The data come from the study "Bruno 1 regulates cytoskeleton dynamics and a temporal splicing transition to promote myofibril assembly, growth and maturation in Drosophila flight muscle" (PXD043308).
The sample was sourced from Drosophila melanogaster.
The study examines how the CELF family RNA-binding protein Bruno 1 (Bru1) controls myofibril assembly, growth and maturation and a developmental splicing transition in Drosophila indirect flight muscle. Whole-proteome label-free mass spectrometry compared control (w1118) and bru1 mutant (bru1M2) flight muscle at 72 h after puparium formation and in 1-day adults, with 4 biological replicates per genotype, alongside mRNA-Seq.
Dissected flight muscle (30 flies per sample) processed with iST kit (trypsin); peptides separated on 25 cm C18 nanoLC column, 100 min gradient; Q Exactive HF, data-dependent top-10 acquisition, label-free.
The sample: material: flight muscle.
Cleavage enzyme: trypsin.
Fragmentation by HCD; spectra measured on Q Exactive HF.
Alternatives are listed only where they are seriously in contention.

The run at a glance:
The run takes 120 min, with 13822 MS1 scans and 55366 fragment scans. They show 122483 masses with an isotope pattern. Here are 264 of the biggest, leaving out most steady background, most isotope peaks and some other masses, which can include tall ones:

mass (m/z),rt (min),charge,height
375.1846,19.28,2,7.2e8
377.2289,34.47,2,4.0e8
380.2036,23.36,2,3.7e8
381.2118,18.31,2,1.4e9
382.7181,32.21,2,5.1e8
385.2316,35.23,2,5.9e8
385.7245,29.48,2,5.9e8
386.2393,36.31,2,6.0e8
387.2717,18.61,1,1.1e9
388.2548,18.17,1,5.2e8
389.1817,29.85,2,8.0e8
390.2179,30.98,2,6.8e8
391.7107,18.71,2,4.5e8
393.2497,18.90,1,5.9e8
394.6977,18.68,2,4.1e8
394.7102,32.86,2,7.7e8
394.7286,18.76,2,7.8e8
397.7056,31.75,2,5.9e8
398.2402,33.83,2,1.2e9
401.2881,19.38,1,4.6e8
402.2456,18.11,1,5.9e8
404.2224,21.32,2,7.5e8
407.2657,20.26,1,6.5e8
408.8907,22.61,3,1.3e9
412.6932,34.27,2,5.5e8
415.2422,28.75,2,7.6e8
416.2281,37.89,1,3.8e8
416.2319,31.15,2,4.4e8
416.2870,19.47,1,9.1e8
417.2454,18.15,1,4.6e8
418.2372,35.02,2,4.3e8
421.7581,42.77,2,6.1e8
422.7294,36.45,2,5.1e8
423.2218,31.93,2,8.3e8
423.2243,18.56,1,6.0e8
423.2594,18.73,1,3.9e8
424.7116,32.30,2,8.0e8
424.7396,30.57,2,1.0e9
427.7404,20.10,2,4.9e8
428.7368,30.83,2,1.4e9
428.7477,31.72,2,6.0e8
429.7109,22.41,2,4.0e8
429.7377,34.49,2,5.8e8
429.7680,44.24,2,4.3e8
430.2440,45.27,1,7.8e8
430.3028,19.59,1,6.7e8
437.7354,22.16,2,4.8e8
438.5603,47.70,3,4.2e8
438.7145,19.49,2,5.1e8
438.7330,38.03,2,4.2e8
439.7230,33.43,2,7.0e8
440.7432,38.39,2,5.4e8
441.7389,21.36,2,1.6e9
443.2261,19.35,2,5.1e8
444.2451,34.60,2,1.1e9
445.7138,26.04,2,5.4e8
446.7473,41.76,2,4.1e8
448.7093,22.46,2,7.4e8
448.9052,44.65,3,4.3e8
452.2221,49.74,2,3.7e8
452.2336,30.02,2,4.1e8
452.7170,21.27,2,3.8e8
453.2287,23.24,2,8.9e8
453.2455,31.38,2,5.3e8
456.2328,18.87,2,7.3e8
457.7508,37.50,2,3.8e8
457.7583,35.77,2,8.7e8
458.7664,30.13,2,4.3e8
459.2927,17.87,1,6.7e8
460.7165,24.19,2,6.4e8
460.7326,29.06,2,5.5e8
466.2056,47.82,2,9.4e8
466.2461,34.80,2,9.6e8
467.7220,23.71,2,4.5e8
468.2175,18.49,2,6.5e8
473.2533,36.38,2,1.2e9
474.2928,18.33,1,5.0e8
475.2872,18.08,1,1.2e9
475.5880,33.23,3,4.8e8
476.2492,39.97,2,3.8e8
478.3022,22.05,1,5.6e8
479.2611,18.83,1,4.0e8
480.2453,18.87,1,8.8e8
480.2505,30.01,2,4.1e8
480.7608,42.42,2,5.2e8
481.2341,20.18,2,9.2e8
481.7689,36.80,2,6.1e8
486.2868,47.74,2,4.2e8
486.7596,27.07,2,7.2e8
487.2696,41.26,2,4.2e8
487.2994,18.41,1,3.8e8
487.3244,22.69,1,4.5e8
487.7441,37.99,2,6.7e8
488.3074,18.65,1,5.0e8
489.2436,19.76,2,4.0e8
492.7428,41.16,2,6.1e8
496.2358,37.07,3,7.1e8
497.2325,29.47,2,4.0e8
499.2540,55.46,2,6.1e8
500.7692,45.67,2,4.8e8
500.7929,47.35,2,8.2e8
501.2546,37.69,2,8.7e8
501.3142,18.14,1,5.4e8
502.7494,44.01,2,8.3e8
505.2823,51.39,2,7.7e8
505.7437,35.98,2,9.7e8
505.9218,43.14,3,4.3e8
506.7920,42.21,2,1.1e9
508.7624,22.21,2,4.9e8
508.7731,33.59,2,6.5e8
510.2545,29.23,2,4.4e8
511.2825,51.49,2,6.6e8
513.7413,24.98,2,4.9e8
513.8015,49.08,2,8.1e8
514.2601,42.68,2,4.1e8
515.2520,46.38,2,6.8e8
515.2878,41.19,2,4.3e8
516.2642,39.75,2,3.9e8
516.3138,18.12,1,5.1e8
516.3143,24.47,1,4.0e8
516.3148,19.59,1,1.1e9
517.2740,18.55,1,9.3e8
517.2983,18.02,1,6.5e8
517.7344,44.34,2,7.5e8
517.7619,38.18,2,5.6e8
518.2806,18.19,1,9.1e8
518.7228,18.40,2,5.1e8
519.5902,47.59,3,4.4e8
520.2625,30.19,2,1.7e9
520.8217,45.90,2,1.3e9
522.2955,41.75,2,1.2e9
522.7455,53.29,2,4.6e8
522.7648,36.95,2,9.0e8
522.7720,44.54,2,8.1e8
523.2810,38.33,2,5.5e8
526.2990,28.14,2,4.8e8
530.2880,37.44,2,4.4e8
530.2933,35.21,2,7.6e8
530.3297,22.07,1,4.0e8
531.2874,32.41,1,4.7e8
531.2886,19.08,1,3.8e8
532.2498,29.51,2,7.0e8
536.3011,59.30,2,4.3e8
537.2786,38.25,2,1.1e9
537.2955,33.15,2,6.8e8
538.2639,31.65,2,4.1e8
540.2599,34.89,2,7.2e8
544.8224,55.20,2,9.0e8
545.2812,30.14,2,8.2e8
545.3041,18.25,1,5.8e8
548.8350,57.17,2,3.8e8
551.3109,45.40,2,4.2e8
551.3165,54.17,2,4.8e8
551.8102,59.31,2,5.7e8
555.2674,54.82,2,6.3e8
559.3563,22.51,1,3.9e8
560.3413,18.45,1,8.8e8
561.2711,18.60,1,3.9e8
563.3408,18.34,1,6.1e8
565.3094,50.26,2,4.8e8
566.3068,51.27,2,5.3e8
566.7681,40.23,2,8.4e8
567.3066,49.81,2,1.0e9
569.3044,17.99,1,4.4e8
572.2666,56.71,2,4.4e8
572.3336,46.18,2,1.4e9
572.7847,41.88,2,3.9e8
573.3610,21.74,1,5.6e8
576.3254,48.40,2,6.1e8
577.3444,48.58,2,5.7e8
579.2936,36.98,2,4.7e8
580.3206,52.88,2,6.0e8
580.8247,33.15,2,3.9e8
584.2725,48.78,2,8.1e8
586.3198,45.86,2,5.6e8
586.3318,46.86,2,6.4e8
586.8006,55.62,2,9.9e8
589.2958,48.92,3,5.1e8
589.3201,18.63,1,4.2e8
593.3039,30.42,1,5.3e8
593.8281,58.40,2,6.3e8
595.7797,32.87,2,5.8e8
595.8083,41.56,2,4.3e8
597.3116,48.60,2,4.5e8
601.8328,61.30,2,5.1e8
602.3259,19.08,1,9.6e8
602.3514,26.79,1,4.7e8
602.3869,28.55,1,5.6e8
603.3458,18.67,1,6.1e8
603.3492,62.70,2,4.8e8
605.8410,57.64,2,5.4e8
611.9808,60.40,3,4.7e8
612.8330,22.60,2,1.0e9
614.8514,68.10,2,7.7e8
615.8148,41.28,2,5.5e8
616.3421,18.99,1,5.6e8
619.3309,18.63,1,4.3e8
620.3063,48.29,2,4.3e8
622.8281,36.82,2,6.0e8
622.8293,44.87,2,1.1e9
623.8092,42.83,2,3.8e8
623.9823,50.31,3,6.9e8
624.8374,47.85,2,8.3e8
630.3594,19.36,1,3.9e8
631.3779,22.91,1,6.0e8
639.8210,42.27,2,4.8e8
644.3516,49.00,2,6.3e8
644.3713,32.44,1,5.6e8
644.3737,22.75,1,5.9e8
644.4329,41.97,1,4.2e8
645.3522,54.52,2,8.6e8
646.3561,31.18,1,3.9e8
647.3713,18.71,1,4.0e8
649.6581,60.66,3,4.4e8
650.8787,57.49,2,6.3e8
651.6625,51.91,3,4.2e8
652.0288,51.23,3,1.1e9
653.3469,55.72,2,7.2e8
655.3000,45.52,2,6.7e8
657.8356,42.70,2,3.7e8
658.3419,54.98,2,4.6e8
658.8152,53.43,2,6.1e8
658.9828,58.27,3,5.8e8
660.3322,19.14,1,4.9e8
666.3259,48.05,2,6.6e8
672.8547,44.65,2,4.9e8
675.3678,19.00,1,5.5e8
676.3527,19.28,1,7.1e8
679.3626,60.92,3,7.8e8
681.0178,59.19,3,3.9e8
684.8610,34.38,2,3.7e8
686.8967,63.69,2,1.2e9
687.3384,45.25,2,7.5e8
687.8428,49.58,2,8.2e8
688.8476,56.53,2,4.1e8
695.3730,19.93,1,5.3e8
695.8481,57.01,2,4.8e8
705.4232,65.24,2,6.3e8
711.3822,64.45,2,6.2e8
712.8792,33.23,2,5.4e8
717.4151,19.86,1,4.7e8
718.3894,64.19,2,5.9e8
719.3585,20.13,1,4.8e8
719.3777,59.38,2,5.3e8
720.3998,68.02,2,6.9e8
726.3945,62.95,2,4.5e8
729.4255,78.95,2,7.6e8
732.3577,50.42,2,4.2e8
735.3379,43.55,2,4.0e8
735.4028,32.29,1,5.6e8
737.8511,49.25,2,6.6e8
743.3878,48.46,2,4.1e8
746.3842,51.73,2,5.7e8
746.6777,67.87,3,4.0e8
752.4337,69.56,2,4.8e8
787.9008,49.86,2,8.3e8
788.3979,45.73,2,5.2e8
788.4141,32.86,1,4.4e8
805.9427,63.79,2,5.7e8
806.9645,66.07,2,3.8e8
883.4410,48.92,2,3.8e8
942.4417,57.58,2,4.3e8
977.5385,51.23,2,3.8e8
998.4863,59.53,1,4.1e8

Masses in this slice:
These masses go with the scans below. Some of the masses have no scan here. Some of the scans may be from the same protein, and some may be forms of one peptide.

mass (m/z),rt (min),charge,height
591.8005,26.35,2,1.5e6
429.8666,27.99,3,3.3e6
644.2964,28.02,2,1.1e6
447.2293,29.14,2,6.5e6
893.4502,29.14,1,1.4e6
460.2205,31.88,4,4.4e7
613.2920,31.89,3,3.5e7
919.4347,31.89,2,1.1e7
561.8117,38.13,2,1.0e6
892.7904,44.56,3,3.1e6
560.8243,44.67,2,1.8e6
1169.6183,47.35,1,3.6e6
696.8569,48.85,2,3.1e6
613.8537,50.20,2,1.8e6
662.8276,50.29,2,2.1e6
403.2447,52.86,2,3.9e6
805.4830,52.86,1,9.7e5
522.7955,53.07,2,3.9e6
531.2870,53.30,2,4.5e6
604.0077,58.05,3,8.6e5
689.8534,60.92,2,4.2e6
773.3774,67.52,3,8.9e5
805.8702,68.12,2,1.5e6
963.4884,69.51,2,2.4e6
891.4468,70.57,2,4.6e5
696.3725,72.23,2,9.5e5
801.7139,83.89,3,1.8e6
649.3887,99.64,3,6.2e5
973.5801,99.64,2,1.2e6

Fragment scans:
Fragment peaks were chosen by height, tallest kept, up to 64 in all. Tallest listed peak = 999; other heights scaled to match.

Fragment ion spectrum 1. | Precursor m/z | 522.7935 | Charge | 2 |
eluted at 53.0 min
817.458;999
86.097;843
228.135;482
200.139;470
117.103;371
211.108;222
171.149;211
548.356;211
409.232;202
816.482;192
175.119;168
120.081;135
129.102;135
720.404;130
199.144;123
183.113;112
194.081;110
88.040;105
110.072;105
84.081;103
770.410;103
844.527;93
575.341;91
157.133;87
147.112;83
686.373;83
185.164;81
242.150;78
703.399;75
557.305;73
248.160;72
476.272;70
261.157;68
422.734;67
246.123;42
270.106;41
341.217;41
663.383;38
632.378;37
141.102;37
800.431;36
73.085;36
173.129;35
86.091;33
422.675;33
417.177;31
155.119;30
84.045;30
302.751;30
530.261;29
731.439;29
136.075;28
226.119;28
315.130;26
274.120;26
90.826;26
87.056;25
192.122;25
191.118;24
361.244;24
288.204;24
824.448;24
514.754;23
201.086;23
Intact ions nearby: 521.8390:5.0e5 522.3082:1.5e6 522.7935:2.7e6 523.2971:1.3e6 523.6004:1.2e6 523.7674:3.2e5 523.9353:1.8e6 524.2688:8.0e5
Peaks accounted for: y7 (817.458); imm. L/I (86.097); b2 (228.135); a2 (200.139); b2-NH3 (211.108); y4 (548.356); y7^2 (409.232); y1 (175.119); imm. F (120.081); y6 (720.404); imm. D (88.040); int PGD (270.106); y5 (663.383); y7-NH3 (800.431); int PGDF (417.177); imm. Q-NH3 (84.045); int PGDFI (530.261); int QP (226.119); y2 (288.204)
Matches:
1. VQPGDFIIR, confident, 99%
Source protein: cAMP-dependent protein kinase type II regulatory subunit (Pka-R2, P81900)

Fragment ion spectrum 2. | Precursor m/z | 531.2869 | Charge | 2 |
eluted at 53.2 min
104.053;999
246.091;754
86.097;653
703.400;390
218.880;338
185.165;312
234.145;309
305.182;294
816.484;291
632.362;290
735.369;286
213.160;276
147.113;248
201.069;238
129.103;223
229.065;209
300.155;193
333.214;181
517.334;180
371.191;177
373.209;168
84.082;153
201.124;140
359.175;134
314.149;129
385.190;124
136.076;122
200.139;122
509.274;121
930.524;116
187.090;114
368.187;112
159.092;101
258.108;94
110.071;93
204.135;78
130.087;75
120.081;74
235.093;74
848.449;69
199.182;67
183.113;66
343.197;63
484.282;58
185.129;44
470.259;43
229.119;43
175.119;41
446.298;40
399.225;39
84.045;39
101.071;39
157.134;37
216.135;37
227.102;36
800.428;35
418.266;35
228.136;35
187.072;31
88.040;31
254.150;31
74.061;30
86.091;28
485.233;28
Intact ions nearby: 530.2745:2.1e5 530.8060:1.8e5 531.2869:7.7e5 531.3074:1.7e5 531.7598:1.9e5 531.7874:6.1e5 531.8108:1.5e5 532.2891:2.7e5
Peaks accounted for: imm. M (104.053); b2 (246.091); imm. L/I (86.097); y7 (703.400); y2 (234.145); y8 (816.484); y6 (632.362); y1 (147.113); y1-H2O (129.103); b2-NH3 (229.065); int LAD (300.155); y3 (333.214); y5 (517.334); int LADA (371.191); imm. K-NH3 (84.082); b3 (359.175); int NL-CO (200.139); y9 (930.524); int ADA (258.108); y1-NH3 (130.087); y7-H2O^2 (343.197); int LA (185.129); y4 (446.298); int DALV (399.225); int LA-CO (157.134); y2-H2O (216.135); int NL (228.136); int AD (187.072); imm. D (88.040)
Matches:
1. MNLADALVSK, confident, 99%
Source protein: cAMP-dependent protein kinase type II regulatory subunit (Pka-R2, P81900)
Probable second peptide in the scan: VLLPEFGGTK, charge 2, m/z 530.80; its peaks: b2 (213.160); y3 (305.182); y5 (509.274); y7 (735.369); y8 (848.449)

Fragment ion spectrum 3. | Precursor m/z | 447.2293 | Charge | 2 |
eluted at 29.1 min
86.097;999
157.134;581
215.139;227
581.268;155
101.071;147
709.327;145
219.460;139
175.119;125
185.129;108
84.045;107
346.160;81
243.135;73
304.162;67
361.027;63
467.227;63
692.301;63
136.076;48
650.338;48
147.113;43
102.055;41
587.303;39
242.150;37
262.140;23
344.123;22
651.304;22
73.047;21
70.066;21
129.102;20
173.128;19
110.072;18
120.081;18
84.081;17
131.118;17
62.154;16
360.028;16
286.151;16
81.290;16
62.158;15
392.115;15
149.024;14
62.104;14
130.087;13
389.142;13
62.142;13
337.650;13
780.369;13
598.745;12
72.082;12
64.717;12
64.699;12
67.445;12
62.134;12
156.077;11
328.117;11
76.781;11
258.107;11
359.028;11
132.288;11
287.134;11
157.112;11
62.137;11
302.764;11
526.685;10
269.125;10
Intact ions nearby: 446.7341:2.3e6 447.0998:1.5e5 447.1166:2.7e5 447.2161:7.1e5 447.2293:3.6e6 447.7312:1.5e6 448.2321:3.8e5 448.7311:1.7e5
Peaks accounted for: imm. L/I (86.097); a2 (157.134); y4 (581.268); imm. Q (101.071); y5 (709.327); y1 (175.119); b2 (185.129); imm. E-H2O (84.045); y5-H2O^2 (346.160); y2 (304.162); y3 (467.227); y5-NH3 (692.301); imm. Y (136.076); imm. E (102.055); int LQ (242.150); y2-H2O (286.151); y2-NH3 (287.134)
Matches:
1. ALQNYER, confident, 99%
Source protein: cAMP-dependent protein kinase type II regulatory subunit (Pka-R2, P81900)

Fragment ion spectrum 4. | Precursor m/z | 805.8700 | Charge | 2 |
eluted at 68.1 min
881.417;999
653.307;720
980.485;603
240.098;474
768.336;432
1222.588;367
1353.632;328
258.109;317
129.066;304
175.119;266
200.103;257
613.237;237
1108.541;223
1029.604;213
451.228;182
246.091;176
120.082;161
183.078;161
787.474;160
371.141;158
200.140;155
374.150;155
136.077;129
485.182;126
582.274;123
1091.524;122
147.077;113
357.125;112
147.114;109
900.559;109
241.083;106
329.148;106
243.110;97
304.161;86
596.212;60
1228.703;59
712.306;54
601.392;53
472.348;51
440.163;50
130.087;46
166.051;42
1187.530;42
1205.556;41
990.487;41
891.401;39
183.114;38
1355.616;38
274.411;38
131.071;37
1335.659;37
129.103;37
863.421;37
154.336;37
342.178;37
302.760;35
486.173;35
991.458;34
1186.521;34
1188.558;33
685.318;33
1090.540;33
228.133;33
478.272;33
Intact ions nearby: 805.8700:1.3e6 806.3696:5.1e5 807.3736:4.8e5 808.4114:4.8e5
Peaks accounted for: y7 (881.417); y5 (653.307); y8 (980.485); b2-H2O (240.098); y6 (768.336); y10 (1222.588); y11 (1353.632); b2 (258.109); y1 (175.119); b5-H2O (613.237); y9 (1108.541); y3 (451.228); int MN (246.091); imm. F (120.082); b3-H2O (371.141); int QV-CO (200.140); int QMN (374.150); b4-H2O (485.182); y4 (582.274); y9-NH3 (1091.524); b2-NH3 (241.083); int NQ (243.110); y2 (304.161); b6-H2O (712.306); y10-NH3 (1205.556); y7-H2O (863.421); int NQV (342.178); b4-NH3 (486.173); y9-H2O (1090.540); int QV (228.133)
Matches:
1. EQMNQVLDAMFER, confident, 99%
Source protein: cAMP-dependent protein kinase type II regulatory subunit (Pka-R2, P81900)

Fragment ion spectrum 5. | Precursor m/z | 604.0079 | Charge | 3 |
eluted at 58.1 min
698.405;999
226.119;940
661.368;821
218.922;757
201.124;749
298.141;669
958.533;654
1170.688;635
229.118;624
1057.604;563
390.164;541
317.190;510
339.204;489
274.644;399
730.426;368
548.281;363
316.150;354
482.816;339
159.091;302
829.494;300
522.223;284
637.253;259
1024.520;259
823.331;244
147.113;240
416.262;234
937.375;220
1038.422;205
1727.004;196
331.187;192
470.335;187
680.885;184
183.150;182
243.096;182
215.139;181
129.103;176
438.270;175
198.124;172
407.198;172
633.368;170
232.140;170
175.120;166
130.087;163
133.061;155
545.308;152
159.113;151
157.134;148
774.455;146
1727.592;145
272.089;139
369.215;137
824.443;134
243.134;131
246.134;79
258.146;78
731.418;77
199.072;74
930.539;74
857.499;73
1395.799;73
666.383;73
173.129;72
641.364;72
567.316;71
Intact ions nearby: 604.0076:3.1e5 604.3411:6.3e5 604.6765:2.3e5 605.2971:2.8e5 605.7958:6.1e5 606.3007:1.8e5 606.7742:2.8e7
Peaks accounted for: y12^2 (698.405); a2 (201.124); b3-H2O (298.141); y8 (958.533); y10 (1170.688); b2 (229.118); y9 (1057.604); int PQL (339.204); y6 (730.426); b3 (316.150); y7 (829.494); y4 (416.262); int VPQL (438.270); b11^2 (633.368); y2 (232.140); y1 (175.120); y5 (545.308); y12 (1395.799); int PQLVEV (666.383); y11-NH3^2 (641.364); int PQLVE (567.316)
Matches:
1. VESVPQLVEVK(cam)EALGR, fairly confident, 90%
Source protein: NADH dehydrogenase [ubiquinone] 1 beta subcomplex subunit 3 (ND-B12, Q9W2E8)

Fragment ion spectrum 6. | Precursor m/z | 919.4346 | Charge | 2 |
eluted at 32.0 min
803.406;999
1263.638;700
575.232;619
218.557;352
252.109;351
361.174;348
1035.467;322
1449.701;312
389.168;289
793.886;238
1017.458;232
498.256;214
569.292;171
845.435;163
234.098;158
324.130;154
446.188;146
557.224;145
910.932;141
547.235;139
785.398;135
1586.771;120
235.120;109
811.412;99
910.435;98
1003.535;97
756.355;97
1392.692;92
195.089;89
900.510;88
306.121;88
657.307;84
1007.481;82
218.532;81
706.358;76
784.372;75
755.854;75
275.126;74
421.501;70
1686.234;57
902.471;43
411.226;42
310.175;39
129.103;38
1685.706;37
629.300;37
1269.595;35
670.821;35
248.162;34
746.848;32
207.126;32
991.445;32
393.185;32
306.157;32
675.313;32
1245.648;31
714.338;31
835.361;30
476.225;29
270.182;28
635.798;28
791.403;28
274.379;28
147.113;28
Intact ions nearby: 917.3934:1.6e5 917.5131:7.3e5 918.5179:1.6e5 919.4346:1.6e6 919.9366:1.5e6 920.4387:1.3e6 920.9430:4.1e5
Peaks accounted for: y7 (803.406); y11 (1263.638); b6 (575.232); b3 (252.109); a4 (361.174); b10 (1035.467); y13 (1449.701); b4 (389.168); y14^2 (793.886); b10-H2O (1017.458); y4 (498.256); y5 (569.292); b3-H2O (234.098); int HGE (324.130); b5 (446.188); b6-H2O (557.224); precursor-NH3^2 (910.932); a6 (547.235); y7-H2O (785.398); y14 (1586.771); int PH (235.120); precursor-H2O^2 (910.435); y9 (1003.535); b15-H2O^2 isotope (756.355); y12 (1392.692); int GH (195.089); int HGE-H2O (306.121); y6 (706.358); b15-H2O^2 (755.854); int HH (275.126); y8 (902.471); y3 (411.226); y2 (310.175); y1-H2O (129.103); b12 (1269.595); b13^2 (670.821); int PH-CO (207.126); int PHA (306.157); y11-H2O (1245.648); b14^2 (714.338); b8 (835.361); y1 (147.113)
Matches:
1. GGHHGEPYTVPHASTYK, confident, 99%
Source protein: NADH dehydrogenase [ubiquinone] 1 beta subcomplex subunit 3 (ND-B12, Q9W2E8)

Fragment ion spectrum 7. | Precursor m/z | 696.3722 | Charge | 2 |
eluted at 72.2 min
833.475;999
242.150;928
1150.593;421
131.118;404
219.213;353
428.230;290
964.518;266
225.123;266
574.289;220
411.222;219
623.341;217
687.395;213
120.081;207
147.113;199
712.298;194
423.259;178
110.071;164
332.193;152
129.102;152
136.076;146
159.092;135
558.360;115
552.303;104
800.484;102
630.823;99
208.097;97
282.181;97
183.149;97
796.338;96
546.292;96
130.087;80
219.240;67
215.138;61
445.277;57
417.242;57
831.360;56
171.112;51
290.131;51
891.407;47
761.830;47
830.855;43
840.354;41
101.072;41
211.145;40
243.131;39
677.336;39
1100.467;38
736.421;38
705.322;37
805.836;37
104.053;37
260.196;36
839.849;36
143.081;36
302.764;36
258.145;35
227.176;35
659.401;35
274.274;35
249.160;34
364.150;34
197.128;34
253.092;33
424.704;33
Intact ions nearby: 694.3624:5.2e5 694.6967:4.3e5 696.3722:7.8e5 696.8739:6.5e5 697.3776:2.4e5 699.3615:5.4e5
Peaks accounted for: y7 (833.475); b2 (242.150); y9 (1150.593); b3 (428.230); y8 (964.518); b2-NH3 (225.123); int PIAEY (574.289); int PIAE (411.222); y5 (623.341); y1 (147.113); y3 (423.259); y1-H2O (129.102); imm. Y (136.076); imm. W (159.092); y4 (552.303); y10-H2O^2 (630.823); int PIA (282.181); int PI-CO (183.149); y1-NH3 (130.087); y7^2 (417.242); imm. Q (101.072); int PI (211.145); y6 (736.421); imm. M (104.053); y2 (260.196); int AEY (364.150)
Matches:
1. IQWMPIAEYLK, confident, 99%
Source protein: GH03273p (CG8128, Q961V9)

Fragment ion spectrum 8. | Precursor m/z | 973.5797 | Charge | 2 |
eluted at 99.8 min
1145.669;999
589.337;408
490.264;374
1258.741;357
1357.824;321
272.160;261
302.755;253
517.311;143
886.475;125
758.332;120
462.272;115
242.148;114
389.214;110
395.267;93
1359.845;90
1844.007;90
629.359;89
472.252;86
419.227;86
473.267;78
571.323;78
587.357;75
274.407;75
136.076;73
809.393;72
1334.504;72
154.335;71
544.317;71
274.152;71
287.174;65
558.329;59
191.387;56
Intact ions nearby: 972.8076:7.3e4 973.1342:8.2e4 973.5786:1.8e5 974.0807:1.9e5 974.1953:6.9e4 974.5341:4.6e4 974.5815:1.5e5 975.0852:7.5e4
Peaks accounted for: y10 (1145.669); b6 (589.337); b5 (490.264); y11 (1258.741); y12 (1357.824); b3 (272.160); y4 (517.311); a5 (462.272); int GLFA (389.214); int LPIA (395.267); b5-H2O (472.252); b4 (419.227); b6-H2O (571.323); imm. Y (136.076); int PIALY (558.329)
Matches:
1. TGLFAVVLPIALYAWALK, fairly confident, 90%
Source protein: NADH dehydrogenase [ubiquinone] 1 beta subcomplex subunit 4 (ND-B15, Q6IDF5)

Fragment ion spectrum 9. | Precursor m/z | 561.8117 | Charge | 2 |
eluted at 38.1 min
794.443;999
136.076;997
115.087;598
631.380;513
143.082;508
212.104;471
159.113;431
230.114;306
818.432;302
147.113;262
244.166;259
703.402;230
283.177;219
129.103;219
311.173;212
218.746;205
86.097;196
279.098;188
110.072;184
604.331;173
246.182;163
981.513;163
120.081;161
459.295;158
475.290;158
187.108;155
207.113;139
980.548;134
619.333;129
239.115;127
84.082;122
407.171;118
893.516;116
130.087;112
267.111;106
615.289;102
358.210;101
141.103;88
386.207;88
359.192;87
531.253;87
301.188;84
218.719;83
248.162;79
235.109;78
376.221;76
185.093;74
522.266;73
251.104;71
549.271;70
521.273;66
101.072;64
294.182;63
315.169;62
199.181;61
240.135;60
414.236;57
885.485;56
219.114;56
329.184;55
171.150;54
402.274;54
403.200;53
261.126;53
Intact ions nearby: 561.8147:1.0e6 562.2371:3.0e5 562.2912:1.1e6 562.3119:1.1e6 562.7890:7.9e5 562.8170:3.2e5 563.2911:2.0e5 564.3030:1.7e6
Peaks accounted for: y8 (794.443); imm. Y (136.076); a2 (115.087); y7 (631.380); b2 (143.082); b3-H2O (212.104); int SV-CO (159.113); b3 (230.114); y1 (147.113); y1-H2O (129.103); b4-H2O (311.173); y2 (246.182); y5 (459.295); int SV (187.108); int YA-CO (207.113); y10 (980.548); imm. K-NH3 (84.082); y9 (893.516); y1-NH3 (130.087); a4 (301.188); int YA (235.109); int TGGV (315.169); b4 (329.184); y4 (402.274)
Matches:
1. AASVYATGGVVK, confident, 99%
Source protein: cAMP-dependent protein kinase type II regulatory subunit (Pka-R2, P81900)

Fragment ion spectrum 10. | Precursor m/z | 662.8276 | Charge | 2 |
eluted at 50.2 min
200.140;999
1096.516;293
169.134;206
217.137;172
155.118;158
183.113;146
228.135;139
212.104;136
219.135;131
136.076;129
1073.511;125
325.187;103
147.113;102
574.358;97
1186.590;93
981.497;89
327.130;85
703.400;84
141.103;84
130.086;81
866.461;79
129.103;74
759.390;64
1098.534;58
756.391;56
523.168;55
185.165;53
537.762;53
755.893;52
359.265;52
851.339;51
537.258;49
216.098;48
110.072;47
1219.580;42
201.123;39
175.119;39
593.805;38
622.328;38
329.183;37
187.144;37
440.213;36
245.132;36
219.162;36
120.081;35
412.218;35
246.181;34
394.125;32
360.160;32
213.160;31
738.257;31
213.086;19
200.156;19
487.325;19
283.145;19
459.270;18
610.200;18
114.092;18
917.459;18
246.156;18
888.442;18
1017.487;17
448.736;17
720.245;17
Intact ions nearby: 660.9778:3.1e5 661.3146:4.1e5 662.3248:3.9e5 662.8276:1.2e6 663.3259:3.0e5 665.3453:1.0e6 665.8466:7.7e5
Peaks accounted for: a2 (200.140); y9 (1096.516); b2 (228.135); imm. Y (136.076); y1 (147.113); y5 (574.358); y8 (981.497); y6 (703.400); y1-NH3 (130.086); y7 (866.461); y1-H2O (129.103); int DDYE (523.168); int LV-CO (185.165); y3 (359.265); int SQ (216.098); int SQL (329.183); y2 (246.181); int DDY (394.125); int LV (213.160); y4 (487.325)
Matches:
1. NIDDYESQLVK at M+1, confident, 99%
Source protein: cAMP-dependent protein kinase type II regulatory subunit (Pka-R2, P81900)

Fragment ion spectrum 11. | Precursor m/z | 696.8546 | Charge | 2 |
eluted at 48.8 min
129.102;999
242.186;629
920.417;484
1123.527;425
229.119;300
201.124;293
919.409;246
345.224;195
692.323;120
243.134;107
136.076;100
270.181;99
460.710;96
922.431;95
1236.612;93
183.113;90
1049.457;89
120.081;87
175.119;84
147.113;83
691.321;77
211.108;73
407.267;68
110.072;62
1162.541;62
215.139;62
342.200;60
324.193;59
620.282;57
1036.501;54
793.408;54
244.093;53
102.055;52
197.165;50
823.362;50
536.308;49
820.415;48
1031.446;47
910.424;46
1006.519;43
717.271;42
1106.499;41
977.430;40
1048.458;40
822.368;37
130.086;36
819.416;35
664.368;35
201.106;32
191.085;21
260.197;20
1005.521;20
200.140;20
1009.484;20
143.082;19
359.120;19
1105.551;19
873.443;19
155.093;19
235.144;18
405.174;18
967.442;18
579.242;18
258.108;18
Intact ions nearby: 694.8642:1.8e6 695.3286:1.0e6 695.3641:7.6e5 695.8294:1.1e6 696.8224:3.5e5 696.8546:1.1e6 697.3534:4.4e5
Peaks accounted for: a1 (129.102); a2 (242.186); y9 (1123.527); int LS (201.124); b2 (270.181); y10 (1236.612); int LS-H2O (183.113); imm. F (120.081); y1 (147.113); y3 (407.267); y8 (1036.501); y6 (793.408); int NE (244.093); imm. E (102.055); y4 (536.308); y9-NH3 (1106.499); y1-NH3 (130.086); y5 (664.368); y2 (260.197); int QEF (405.174); int EQ (258.108)
Matches:
1. (cam)-VLSNEEQEFIK, fairly confident, 85%
2. none of these, doubtful, 15%
Source protein: NADH dehydrogenase [ubiquinone] 1 beta subcomplex subunit 4 (ND-B15, Q6IDF5)

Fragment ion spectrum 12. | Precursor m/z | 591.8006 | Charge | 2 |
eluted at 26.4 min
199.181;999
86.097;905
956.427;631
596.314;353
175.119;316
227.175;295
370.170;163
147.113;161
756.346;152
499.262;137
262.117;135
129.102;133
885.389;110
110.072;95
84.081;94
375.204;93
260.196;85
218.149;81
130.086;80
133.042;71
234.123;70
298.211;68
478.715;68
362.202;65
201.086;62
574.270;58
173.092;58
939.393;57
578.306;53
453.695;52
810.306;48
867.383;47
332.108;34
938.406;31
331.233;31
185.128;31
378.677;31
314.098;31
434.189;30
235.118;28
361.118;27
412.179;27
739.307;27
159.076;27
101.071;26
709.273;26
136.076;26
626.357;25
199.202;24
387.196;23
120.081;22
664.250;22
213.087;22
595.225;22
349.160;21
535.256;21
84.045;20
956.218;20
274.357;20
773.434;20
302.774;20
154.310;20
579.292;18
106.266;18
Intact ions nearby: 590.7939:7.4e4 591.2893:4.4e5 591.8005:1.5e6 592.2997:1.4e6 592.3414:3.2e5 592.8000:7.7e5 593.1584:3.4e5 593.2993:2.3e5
Peaks accounted for: a2 (199.181); imm. L/I (86.097); y8 (956.427); y5 (596.314); b2 (227.175); y1 (147.113); y6 (756.346); y4 (499.262); y1-H2O (129.102); y7 (885.389); imm. H (110.072); imm. K-NH3 (84.081); y1-NH3 (130.086); imm. C(cam) (133.042); b3 (298.211); y8^2 (478.715); y3 (362.202); int AE (201.086); int AE-CO (173.092); y8-NH3 (939.393); y5-H2O (578.306); y7-H2O (867.383); y8-H2O (938.406); int IA (185.128); y6^2 (378.677); y7-H2O^2 (434.189); int PH (235.118); int AEC(cam) (361.118); int PHN (349.160); y9^2 (535.256); imm. E-H2O (84.045); y5-NH3 (579.292)
Matches:
1. LIAEC(cam)PHNTK, confident, 99%
Source protein: ATP synthase subunit C lysine N-methyltransferase (mat1, Q9VDC8)

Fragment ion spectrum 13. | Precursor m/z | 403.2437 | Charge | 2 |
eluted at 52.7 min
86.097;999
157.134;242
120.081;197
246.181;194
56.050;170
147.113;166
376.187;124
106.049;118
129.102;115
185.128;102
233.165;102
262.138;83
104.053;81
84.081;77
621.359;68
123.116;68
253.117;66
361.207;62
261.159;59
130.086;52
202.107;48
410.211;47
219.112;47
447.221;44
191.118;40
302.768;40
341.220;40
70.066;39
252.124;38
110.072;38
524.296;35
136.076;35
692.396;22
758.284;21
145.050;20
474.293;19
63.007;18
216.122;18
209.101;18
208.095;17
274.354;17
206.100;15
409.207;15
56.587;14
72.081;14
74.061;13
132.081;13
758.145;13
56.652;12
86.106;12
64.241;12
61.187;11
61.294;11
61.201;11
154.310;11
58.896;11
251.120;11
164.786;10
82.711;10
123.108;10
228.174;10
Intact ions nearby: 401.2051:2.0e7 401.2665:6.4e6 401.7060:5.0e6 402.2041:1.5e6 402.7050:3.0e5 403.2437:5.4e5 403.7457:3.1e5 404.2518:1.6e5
Peaks accounted for: imm. L/I (86.097); a2 (157.134); imm. F (120.081); y2 (246.181); y1 (147.113); int FLD (376.187); y1-H2O (129.102); b2 (185.128); int FL-CO (233.165); imm. K-NH3 (84.081); y5 (621.359); y3 (361.207); int FL (261.159); y1-NH3 (130.086); int AF (219.112); int AFLD (447.221); int AF-CO (191.118); y6 (692.396); y4 (474.293); imm. V (72.081)
Matches:
1. LAFLDVK, confident, 99%
Source protein: cAMP-dependent protein kinase type II regulatory subunit (Pka-R2, P81900)

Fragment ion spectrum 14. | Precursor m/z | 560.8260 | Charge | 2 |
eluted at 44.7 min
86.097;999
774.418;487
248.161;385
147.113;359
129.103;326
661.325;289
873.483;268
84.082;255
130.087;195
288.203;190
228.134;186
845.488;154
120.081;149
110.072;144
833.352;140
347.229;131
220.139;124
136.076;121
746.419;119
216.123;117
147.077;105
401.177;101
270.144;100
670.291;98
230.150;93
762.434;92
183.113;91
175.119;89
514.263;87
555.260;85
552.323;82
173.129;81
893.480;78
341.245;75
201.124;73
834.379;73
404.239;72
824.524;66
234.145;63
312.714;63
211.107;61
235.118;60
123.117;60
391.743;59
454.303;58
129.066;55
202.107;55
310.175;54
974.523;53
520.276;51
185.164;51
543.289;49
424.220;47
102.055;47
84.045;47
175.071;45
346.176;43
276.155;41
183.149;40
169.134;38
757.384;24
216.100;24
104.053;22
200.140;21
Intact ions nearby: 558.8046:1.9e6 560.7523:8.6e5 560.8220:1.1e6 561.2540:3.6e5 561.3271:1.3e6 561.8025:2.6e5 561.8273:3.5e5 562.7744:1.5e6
Peaks accounted for: imm. L/I (86.097); b6 (774.418); y2 (248.161); y1 (147.113); y1-H2O (129.103); b5 (661.325); b7 (873.483); imm. K-NH3 (84.082); y1-NH3 (130.087); a7 (845.488); imm. F (120.081); y3 (347.229); a6 (746.419); b3 (401.177); y2-H2O (230.150); int VT-H2O (183.113); b4 (514.263); int VT-CO (173.129); int VT (201.124); b8 (974.523); imm. E (102.055); imm. E-H2O (84.045); b6-NH3 (757.384)
Matches:
1. REDIFLVTK, fairly confident, 90%
Source protein: Uncharacterized protein, isoform A (Ar2, Q9VTY2)

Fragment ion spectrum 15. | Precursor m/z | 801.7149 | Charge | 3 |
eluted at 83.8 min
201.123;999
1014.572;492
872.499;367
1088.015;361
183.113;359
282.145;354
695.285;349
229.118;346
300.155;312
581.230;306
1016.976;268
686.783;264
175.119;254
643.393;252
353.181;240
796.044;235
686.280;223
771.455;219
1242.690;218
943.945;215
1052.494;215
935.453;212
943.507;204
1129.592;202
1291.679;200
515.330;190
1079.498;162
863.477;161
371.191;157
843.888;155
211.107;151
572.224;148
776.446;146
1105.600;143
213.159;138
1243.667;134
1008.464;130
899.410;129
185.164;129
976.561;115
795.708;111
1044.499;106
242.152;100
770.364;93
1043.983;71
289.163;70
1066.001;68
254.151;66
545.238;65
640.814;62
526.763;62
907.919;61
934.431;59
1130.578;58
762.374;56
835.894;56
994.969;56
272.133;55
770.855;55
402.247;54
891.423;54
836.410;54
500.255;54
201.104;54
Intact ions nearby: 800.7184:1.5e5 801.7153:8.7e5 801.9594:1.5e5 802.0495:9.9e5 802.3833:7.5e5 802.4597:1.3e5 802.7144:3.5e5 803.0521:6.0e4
Peaks accounted for: no ion series assigned
Matches: no confident match

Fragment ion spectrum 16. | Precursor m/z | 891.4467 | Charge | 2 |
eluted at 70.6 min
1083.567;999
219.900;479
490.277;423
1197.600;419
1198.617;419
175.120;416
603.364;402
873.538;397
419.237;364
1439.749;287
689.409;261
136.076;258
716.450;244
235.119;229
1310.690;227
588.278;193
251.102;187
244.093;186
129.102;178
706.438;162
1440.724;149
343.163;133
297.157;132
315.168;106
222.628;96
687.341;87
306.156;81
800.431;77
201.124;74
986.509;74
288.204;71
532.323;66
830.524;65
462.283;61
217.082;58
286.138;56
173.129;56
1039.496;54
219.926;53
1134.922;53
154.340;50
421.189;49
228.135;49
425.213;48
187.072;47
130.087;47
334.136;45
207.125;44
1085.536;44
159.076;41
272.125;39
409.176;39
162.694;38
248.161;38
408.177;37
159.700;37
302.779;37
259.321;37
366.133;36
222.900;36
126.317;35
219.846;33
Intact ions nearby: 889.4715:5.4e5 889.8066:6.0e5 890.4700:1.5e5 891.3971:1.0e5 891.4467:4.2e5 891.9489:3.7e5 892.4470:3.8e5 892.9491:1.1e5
Peaks accounted for: y8 (1083.567); y9 (1197.600); y1 (175.120); y11 (1439.749); imm. Y (136.076); y10 (1310.690); y4 (588.278); b3 (244.093); b4 (343.163); a4 (315.168); y5 (687.341); y6 (800.431); y7 (986.509); int GVE (286.138); y3 (425.213); b2 (187.072); a2 (159.076); int DGV (272.125)
Matches:
1. ADGVELNPWLVYYSR, confident, 99%
Source protein: ATP synthase subunit C lysine N-methyltransferase (mat1, Q9VDC8)

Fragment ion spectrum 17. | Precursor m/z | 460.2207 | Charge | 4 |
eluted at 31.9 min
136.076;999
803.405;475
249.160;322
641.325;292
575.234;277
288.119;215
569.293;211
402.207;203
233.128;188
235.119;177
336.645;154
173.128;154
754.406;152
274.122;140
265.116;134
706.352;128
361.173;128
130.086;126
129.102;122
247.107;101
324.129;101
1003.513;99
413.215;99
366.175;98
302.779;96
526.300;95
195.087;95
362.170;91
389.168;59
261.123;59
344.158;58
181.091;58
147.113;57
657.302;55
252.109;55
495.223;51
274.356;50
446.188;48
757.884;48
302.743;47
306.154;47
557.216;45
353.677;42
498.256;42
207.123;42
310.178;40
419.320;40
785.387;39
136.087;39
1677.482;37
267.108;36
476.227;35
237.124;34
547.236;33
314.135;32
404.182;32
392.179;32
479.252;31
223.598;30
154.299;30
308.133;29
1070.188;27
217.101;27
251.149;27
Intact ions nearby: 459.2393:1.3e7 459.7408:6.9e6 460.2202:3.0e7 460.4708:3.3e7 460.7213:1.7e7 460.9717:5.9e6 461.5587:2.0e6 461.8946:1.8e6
The same neutral mass as scan 6, at another charge and at about the same time. The peaks in common include scan 6's b6, y1, y2, y4, y5, y6, y7 and y9.
Peaks accounted for: imm. Y (136.076); y7 (803.405); b6 (575.234); b6^2 (288.119); y5 (569.293); y7^2 (402.207); int PY-CO (233.128); int PH (235.119); b7^2 (336.645); int YT (265.116); y6 (706.352); a4 (361.173); y1-NH3 (130.086); y1-H2O (129.102); int YT-H2O (247.107); int HGE (324.129); y9 (1003.513); b4^2 (195.087); int PYT (362.170); b4 (389.168); int PY (261.123); int PYT-H2O (344.158); y1 (147.113); int PHASTY (657.302); b3 (252.109); b5 (446.188); int PHA (306.154); b6-H2O (557.216); y6^2 (353.677); y4 (498.256); int PH-CO (207.123); y2 (310.178); y7-H2O (785.387); int YT-CO (237.124); a6 (547.236); b5^2 (223.598)
Matches:
1. GGHHGEPYTVPHASTYK, confident, 99%
Source protein: NADH dehydrogenase [ubiquinone] 1 beta subcomplex subunit 3 (ND-B12, Q9W2E8)

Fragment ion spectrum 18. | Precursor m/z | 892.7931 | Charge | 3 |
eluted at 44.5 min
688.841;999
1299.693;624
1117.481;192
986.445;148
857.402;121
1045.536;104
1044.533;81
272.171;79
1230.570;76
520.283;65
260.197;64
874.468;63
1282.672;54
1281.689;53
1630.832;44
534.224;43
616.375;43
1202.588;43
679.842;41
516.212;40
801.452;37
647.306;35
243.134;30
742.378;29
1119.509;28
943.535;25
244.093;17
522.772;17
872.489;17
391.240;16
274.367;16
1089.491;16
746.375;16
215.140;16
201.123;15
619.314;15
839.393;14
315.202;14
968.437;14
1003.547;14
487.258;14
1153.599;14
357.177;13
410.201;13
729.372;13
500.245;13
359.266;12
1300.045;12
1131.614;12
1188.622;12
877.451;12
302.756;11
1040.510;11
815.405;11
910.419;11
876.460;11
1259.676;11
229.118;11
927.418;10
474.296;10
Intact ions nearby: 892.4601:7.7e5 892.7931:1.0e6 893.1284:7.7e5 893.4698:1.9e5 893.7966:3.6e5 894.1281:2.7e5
Peaks accounted for: no ion series assigned
Matches: no reliable match

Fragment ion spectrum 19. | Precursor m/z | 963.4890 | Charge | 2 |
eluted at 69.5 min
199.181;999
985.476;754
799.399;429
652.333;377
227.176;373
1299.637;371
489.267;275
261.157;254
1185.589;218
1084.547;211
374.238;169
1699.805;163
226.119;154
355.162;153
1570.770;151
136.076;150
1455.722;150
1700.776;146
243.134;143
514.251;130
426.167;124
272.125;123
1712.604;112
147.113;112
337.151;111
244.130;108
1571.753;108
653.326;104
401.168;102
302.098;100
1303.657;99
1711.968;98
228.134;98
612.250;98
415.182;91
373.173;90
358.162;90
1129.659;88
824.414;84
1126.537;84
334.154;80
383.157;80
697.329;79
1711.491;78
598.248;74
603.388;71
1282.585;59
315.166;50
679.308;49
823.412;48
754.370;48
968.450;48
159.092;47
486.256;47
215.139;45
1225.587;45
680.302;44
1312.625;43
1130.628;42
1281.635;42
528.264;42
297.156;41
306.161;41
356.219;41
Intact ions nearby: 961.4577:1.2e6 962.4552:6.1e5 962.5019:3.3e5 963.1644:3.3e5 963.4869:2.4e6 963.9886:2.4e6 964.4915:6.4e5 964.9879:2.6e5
Peaks accounted for: a2 (199.181); y7 (985.476); y6 (799.399); y5 (652.333); b2 (227.176); y10 (1299.637); y4 (489.267); y2 (261.157); y9 (1185.589); y8 (1084.547); y3 (374.238); y14 (1699.805); y13 (1570.770); imm. Y (136.076); y12 (1455.722); int IE (243.134); int FYD (426.167); int DGV (272.125); y1 (147.113); y2-NH3 (244.130); int EDGV (401.168); int EDG (302.098); int LN (228.134); int WFYD (612.250); int IEDG (415.182); int IED (358.162); b8-H2O (824.414); int WF (334.154); int VNT (315.166); y7-NH3 (968.450); imm. W (159.092); int IE-CO (215.139); y10-H2O (1281.635); b5 (528.264); int VNT-H2O (297.156); int WF-CO (306.161); b3 (356.219)
Matches:
1. IIEDGVNTVWFYDLNK, confident, 99%
Source protein: ATP synthase subunit C lysine N-methyltransferase (mat1, Q9VDC8)

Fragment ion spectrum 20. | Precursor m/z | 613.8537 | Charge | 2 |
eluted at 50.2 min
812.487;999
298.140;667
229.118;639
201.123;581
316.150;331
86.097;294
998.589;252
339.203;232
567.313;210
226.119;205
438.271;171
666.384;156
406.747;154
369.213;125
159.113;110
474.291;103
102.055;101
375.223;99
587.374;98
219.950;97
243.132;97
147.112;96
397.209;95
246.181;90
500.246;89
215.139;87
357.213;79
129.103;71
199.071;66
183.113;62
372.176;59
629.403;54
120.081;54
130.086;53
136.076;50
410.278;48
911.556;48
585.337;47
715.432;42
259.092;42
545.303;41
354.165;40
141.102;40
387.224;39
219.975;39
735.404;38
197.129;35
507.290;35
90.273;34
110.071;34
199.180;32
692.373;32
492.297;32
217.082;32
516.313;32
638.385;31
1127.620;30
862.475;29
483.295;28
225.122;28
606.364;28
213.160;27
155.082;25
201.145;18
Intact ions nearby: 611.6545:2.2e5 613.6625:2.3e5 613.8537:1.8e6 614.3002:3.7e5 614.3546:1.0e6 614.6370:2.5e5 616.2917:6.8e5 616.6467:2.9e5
Compared with scan 5, the neutral mass is about 583.31 Da lighter. Shared peaks include that scan's b2 and b3. Shifted by that mass: scan 5's y6 to 147.112 (y1 here), y7 to 246.181 (y2 here), y8 to 375.223 (y3 here), y9 to 474.291 (y4 here), y10 to 587.374 (y5 here).
Peaks accounted for: y7 (812.487); b3-H2O (298.140); b2 (229.118); a2 (201.123); b3 (316.150); imm. L/I (86.097); y9 (998.589); int PQL (339.203); int PQLVE (567.313); int PQ (226.119); int VPQL (438.271); int PQLVEV (666.384); y7^2 (406.747); y4 (474.291); imm. E (102.055); y3 (375.223); y5 (587.374); y1 (147.112); b4-H2O (397.209); y2 (246.181); y3-H2O (357.213); y1-H2O (129.103); int ES-H2O (199.071); y1-NH3 (130.086); y8 (911.556); y6 (715.432); b7-H2O (735.404); int VP (197.129); int ES (217.082); y10 (1127.620); int LV (213.160)
Matches:
1. VESVPQLVEVK, confident, 99%
Source protein: NADH dehydrogenase [ubiquinone] 1 beta subcomplex subunit 3 (ND-B12, Q9W2E8)

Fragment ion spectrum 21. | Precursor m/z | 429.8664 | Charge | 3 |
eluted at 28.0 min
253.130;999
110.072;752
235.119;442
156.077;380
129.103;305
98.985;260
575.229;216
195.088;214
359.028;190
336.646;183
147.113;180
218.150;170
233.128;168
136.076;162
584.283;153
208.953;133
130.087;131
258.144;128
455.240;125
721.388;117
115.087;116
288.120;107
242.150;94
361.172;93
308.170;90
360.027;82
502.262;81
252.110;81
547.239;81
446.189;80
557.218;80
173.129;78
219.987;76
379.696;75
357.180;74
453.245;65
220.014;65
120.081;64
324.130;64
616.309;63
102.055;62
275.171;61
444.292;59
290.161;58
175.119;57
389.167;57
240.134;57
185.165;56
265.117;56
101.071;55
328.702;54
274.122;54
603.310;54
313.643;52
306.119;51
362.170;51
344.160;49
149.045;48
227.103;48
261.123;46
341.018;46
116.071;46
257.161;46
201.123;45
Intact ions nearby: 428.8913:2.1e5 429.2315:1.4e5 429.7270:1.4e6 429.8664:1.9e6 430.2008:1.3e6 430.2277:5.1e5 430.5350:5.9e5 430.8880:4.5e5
Against scan 17, the neutral mass is about 550.28 Da lighter. The peaks in common include scan 17's b3, b4, b4^2, b5, b6, b6^2 and b7^2. Moved by the same mass: that scan's y6 to 156.077 (y1 here), y7 to 253.130 (y2 here), y9 to 453.245 (y4 here).
Peaks accounted for: y2 (253.130); imm. H (110.072); y2-H2O (235.119); y1 (156.077); b6 (575.229); b4^2 (195.088); b7^2 (336.646); int PY-CO (233.128); imm. Y (136.076); b6^2 (288.120); a4 (361.172); b3 (252.110); a6 (547.239); b5 (446.189); b6-H2O (557.218); int TV-CO (173.129); y6^2 (357.180); y4 (453.245); int HGE (324.130); y5 (616.309); imm. E (102.055); b4 (389.167); int YT (265.117); int HGE-H2O (306.119); int PYT (362.170); int PYT-H2O (344.160); int EP (227.103); int PY (261.123); int TV (201.123)
Matches:
1. GGHHGEPYTVPH, confident, 99%
Source protein: NADH dehydrogenase [ubiquinone] 1 beta subcomplex subunit 3 (ND-B12, Q9W2E8)

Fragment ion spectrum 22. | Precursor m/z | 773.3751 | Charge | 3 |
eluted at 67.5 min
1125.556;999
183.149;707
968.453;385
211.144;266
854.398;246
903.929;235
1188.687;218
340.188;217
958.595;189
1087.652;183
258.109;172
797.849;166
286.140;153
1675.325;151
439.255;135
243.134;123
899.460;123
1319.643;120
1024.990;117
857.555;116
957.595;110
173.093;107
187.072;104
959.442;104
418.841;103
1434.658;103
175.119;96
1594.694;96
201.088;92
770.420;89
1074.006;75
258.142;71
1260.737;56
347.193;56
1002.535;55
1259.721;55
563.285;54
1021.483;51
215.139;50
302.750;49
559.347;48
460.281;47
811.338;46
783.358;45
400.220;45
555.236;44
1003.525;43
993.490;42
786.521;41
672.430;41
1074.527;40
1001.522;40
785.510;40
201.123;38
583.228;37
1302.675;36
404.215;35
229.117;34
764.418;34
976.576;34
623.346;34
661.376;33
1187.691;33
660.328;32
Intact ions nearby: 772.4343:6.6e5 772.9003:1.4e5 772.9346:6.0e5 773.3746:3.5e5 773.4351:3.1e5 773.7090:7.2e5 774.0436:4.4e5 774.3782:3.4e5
Peaks accounted for: y9 (1125.556); int PI-CO (183.149); y16^2 (968.453); int PI (211.144); y14^2 (854.398); y15^2 (903.929); int PIE (340.188); y13^2 (797.849); int PIEV (439.255); int IE (243.134); y7 (899.460); y11 (1319.643); y17^2 (1024.990); b2 (173.093); y16-H2O^2 (959.442); y12 (1434.658); y1 (175.119); y13 (1594.694); y6 (770.420); y9^2 (563.285); int IE-CO (215.139); int EV-CO (201.123); int EV (229.117); y5 (623.346); y11^2 (660.328)
Matches:
1. ATPIEVLC(cam)DGHPEEFATYLR, confident, 99%
Source protein: non-specific serine/threonine protein kinase (gish, A0A0B4KHL4)
Probable second peptide in the scan: VGEATETALIVLAEK, charge 2, m/z 772.43; its peaks: b3 (286.140); y3 (347.193); y5 (559.347); y6 (672.430); y7 (785.510); y9 (957.595); y11 (1187.691)

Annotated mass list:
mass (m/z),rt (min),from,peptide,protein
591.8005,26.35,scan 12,LIAEC(cam)PHNTK,mat1
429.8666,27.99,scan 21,GGHHGEPYTVPH,ND-B12
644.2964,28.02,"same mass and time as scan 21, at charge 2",GGHHGEPYTVPH,ND-B12
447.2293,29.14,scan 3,ALQNYER,Pka-R2
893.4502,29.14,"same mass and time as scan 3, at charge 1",ALQNYER,Pka-R2
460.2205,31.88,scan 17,GGHHGEPYTVPHASTYK,ND-B12
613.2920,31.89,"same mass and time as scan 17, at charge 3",GGHHGEPYTVPHASTYK,ND-B12
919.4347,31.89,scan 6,GGHHGEPYTVPHASTYK,ND-B12
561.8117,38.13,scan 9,AASVYATGGVVK,Pka-R2
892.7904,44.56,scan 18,no label,-
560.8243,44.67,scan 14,REDIFLVTK,Ar2
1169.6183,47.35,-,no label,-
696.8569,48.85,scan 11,(cam)-VLSNEEQEFIK,ND-B15
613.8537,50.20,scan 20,VESVPQLVEVK,ND-B12
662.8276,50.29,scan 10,NIDDYESQLVK at M+1,Pka-R2
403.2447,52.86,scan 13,LAFLDVK,Pka-R2
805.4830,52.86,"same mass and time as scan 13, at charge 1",LAFLDVK,Pka-R2
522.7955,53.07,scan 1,VQPGDFIIR,Pka-R2
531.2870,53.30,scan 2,MNLADALVSK,Pka-R2
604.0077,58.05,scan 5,VESVPQLVEVK(cam)EALGR,ND-B12
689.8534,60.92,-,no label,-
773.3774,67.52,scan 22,ATPIEVLC(cam)DGHPEEFATYLR,gish
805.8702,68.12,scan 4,EQMNQVLDAMFER,Pka-R2
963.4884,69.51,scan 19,IIEDGVNTVWFYDLNK,mat1
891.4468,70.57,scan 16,ADGVELNPWLVYYSR,mat1
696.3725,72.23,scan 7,IQWMPIAEYLK,GH03273p (Q961V9)
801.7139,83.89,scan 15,no label,-
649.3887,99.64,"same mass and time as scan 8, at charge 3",TGLFAVVLPIALYAWALK,ND-B15
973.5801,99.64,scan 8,TGLFAVVLPIALYAWALK,ND-B15

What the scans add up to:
- Scans 1, 2, 3, 4, 9, 10 and 13: 7 peptides of cAMP-dependent protein kinase type II regulatory subunit (Pka-R2, P81900). These scans cover residues 131-143, 145-153, 245-261, 321-339 and 355-365 of its 377 residues.
- Scans 5, 6, 17, 20 and 21: 4 peptides of NADH dehydrogenase [ubiquinone] 1 beta subcomplex subunit 3 (ND-B12, Q9W2E8). These scans cover residues 2-34 of its 110 residues.
- Scans 8 and 11: 2 peptides of NADH dehydrogenase [ubiquinone] 1 beta subcomplex subunit 4 (ND-B15, Q6IDF5). These scans cover residues 2-12 and 71-88 of its 113 residues.
- Scans 12, 16 and 19: 3 peptides of ATP synthase subunit C lysine N-methyltransferase (mat1, Q9VDC8). These scans cover residues 103-117, 163-172 and 188-203 of its 204 residues.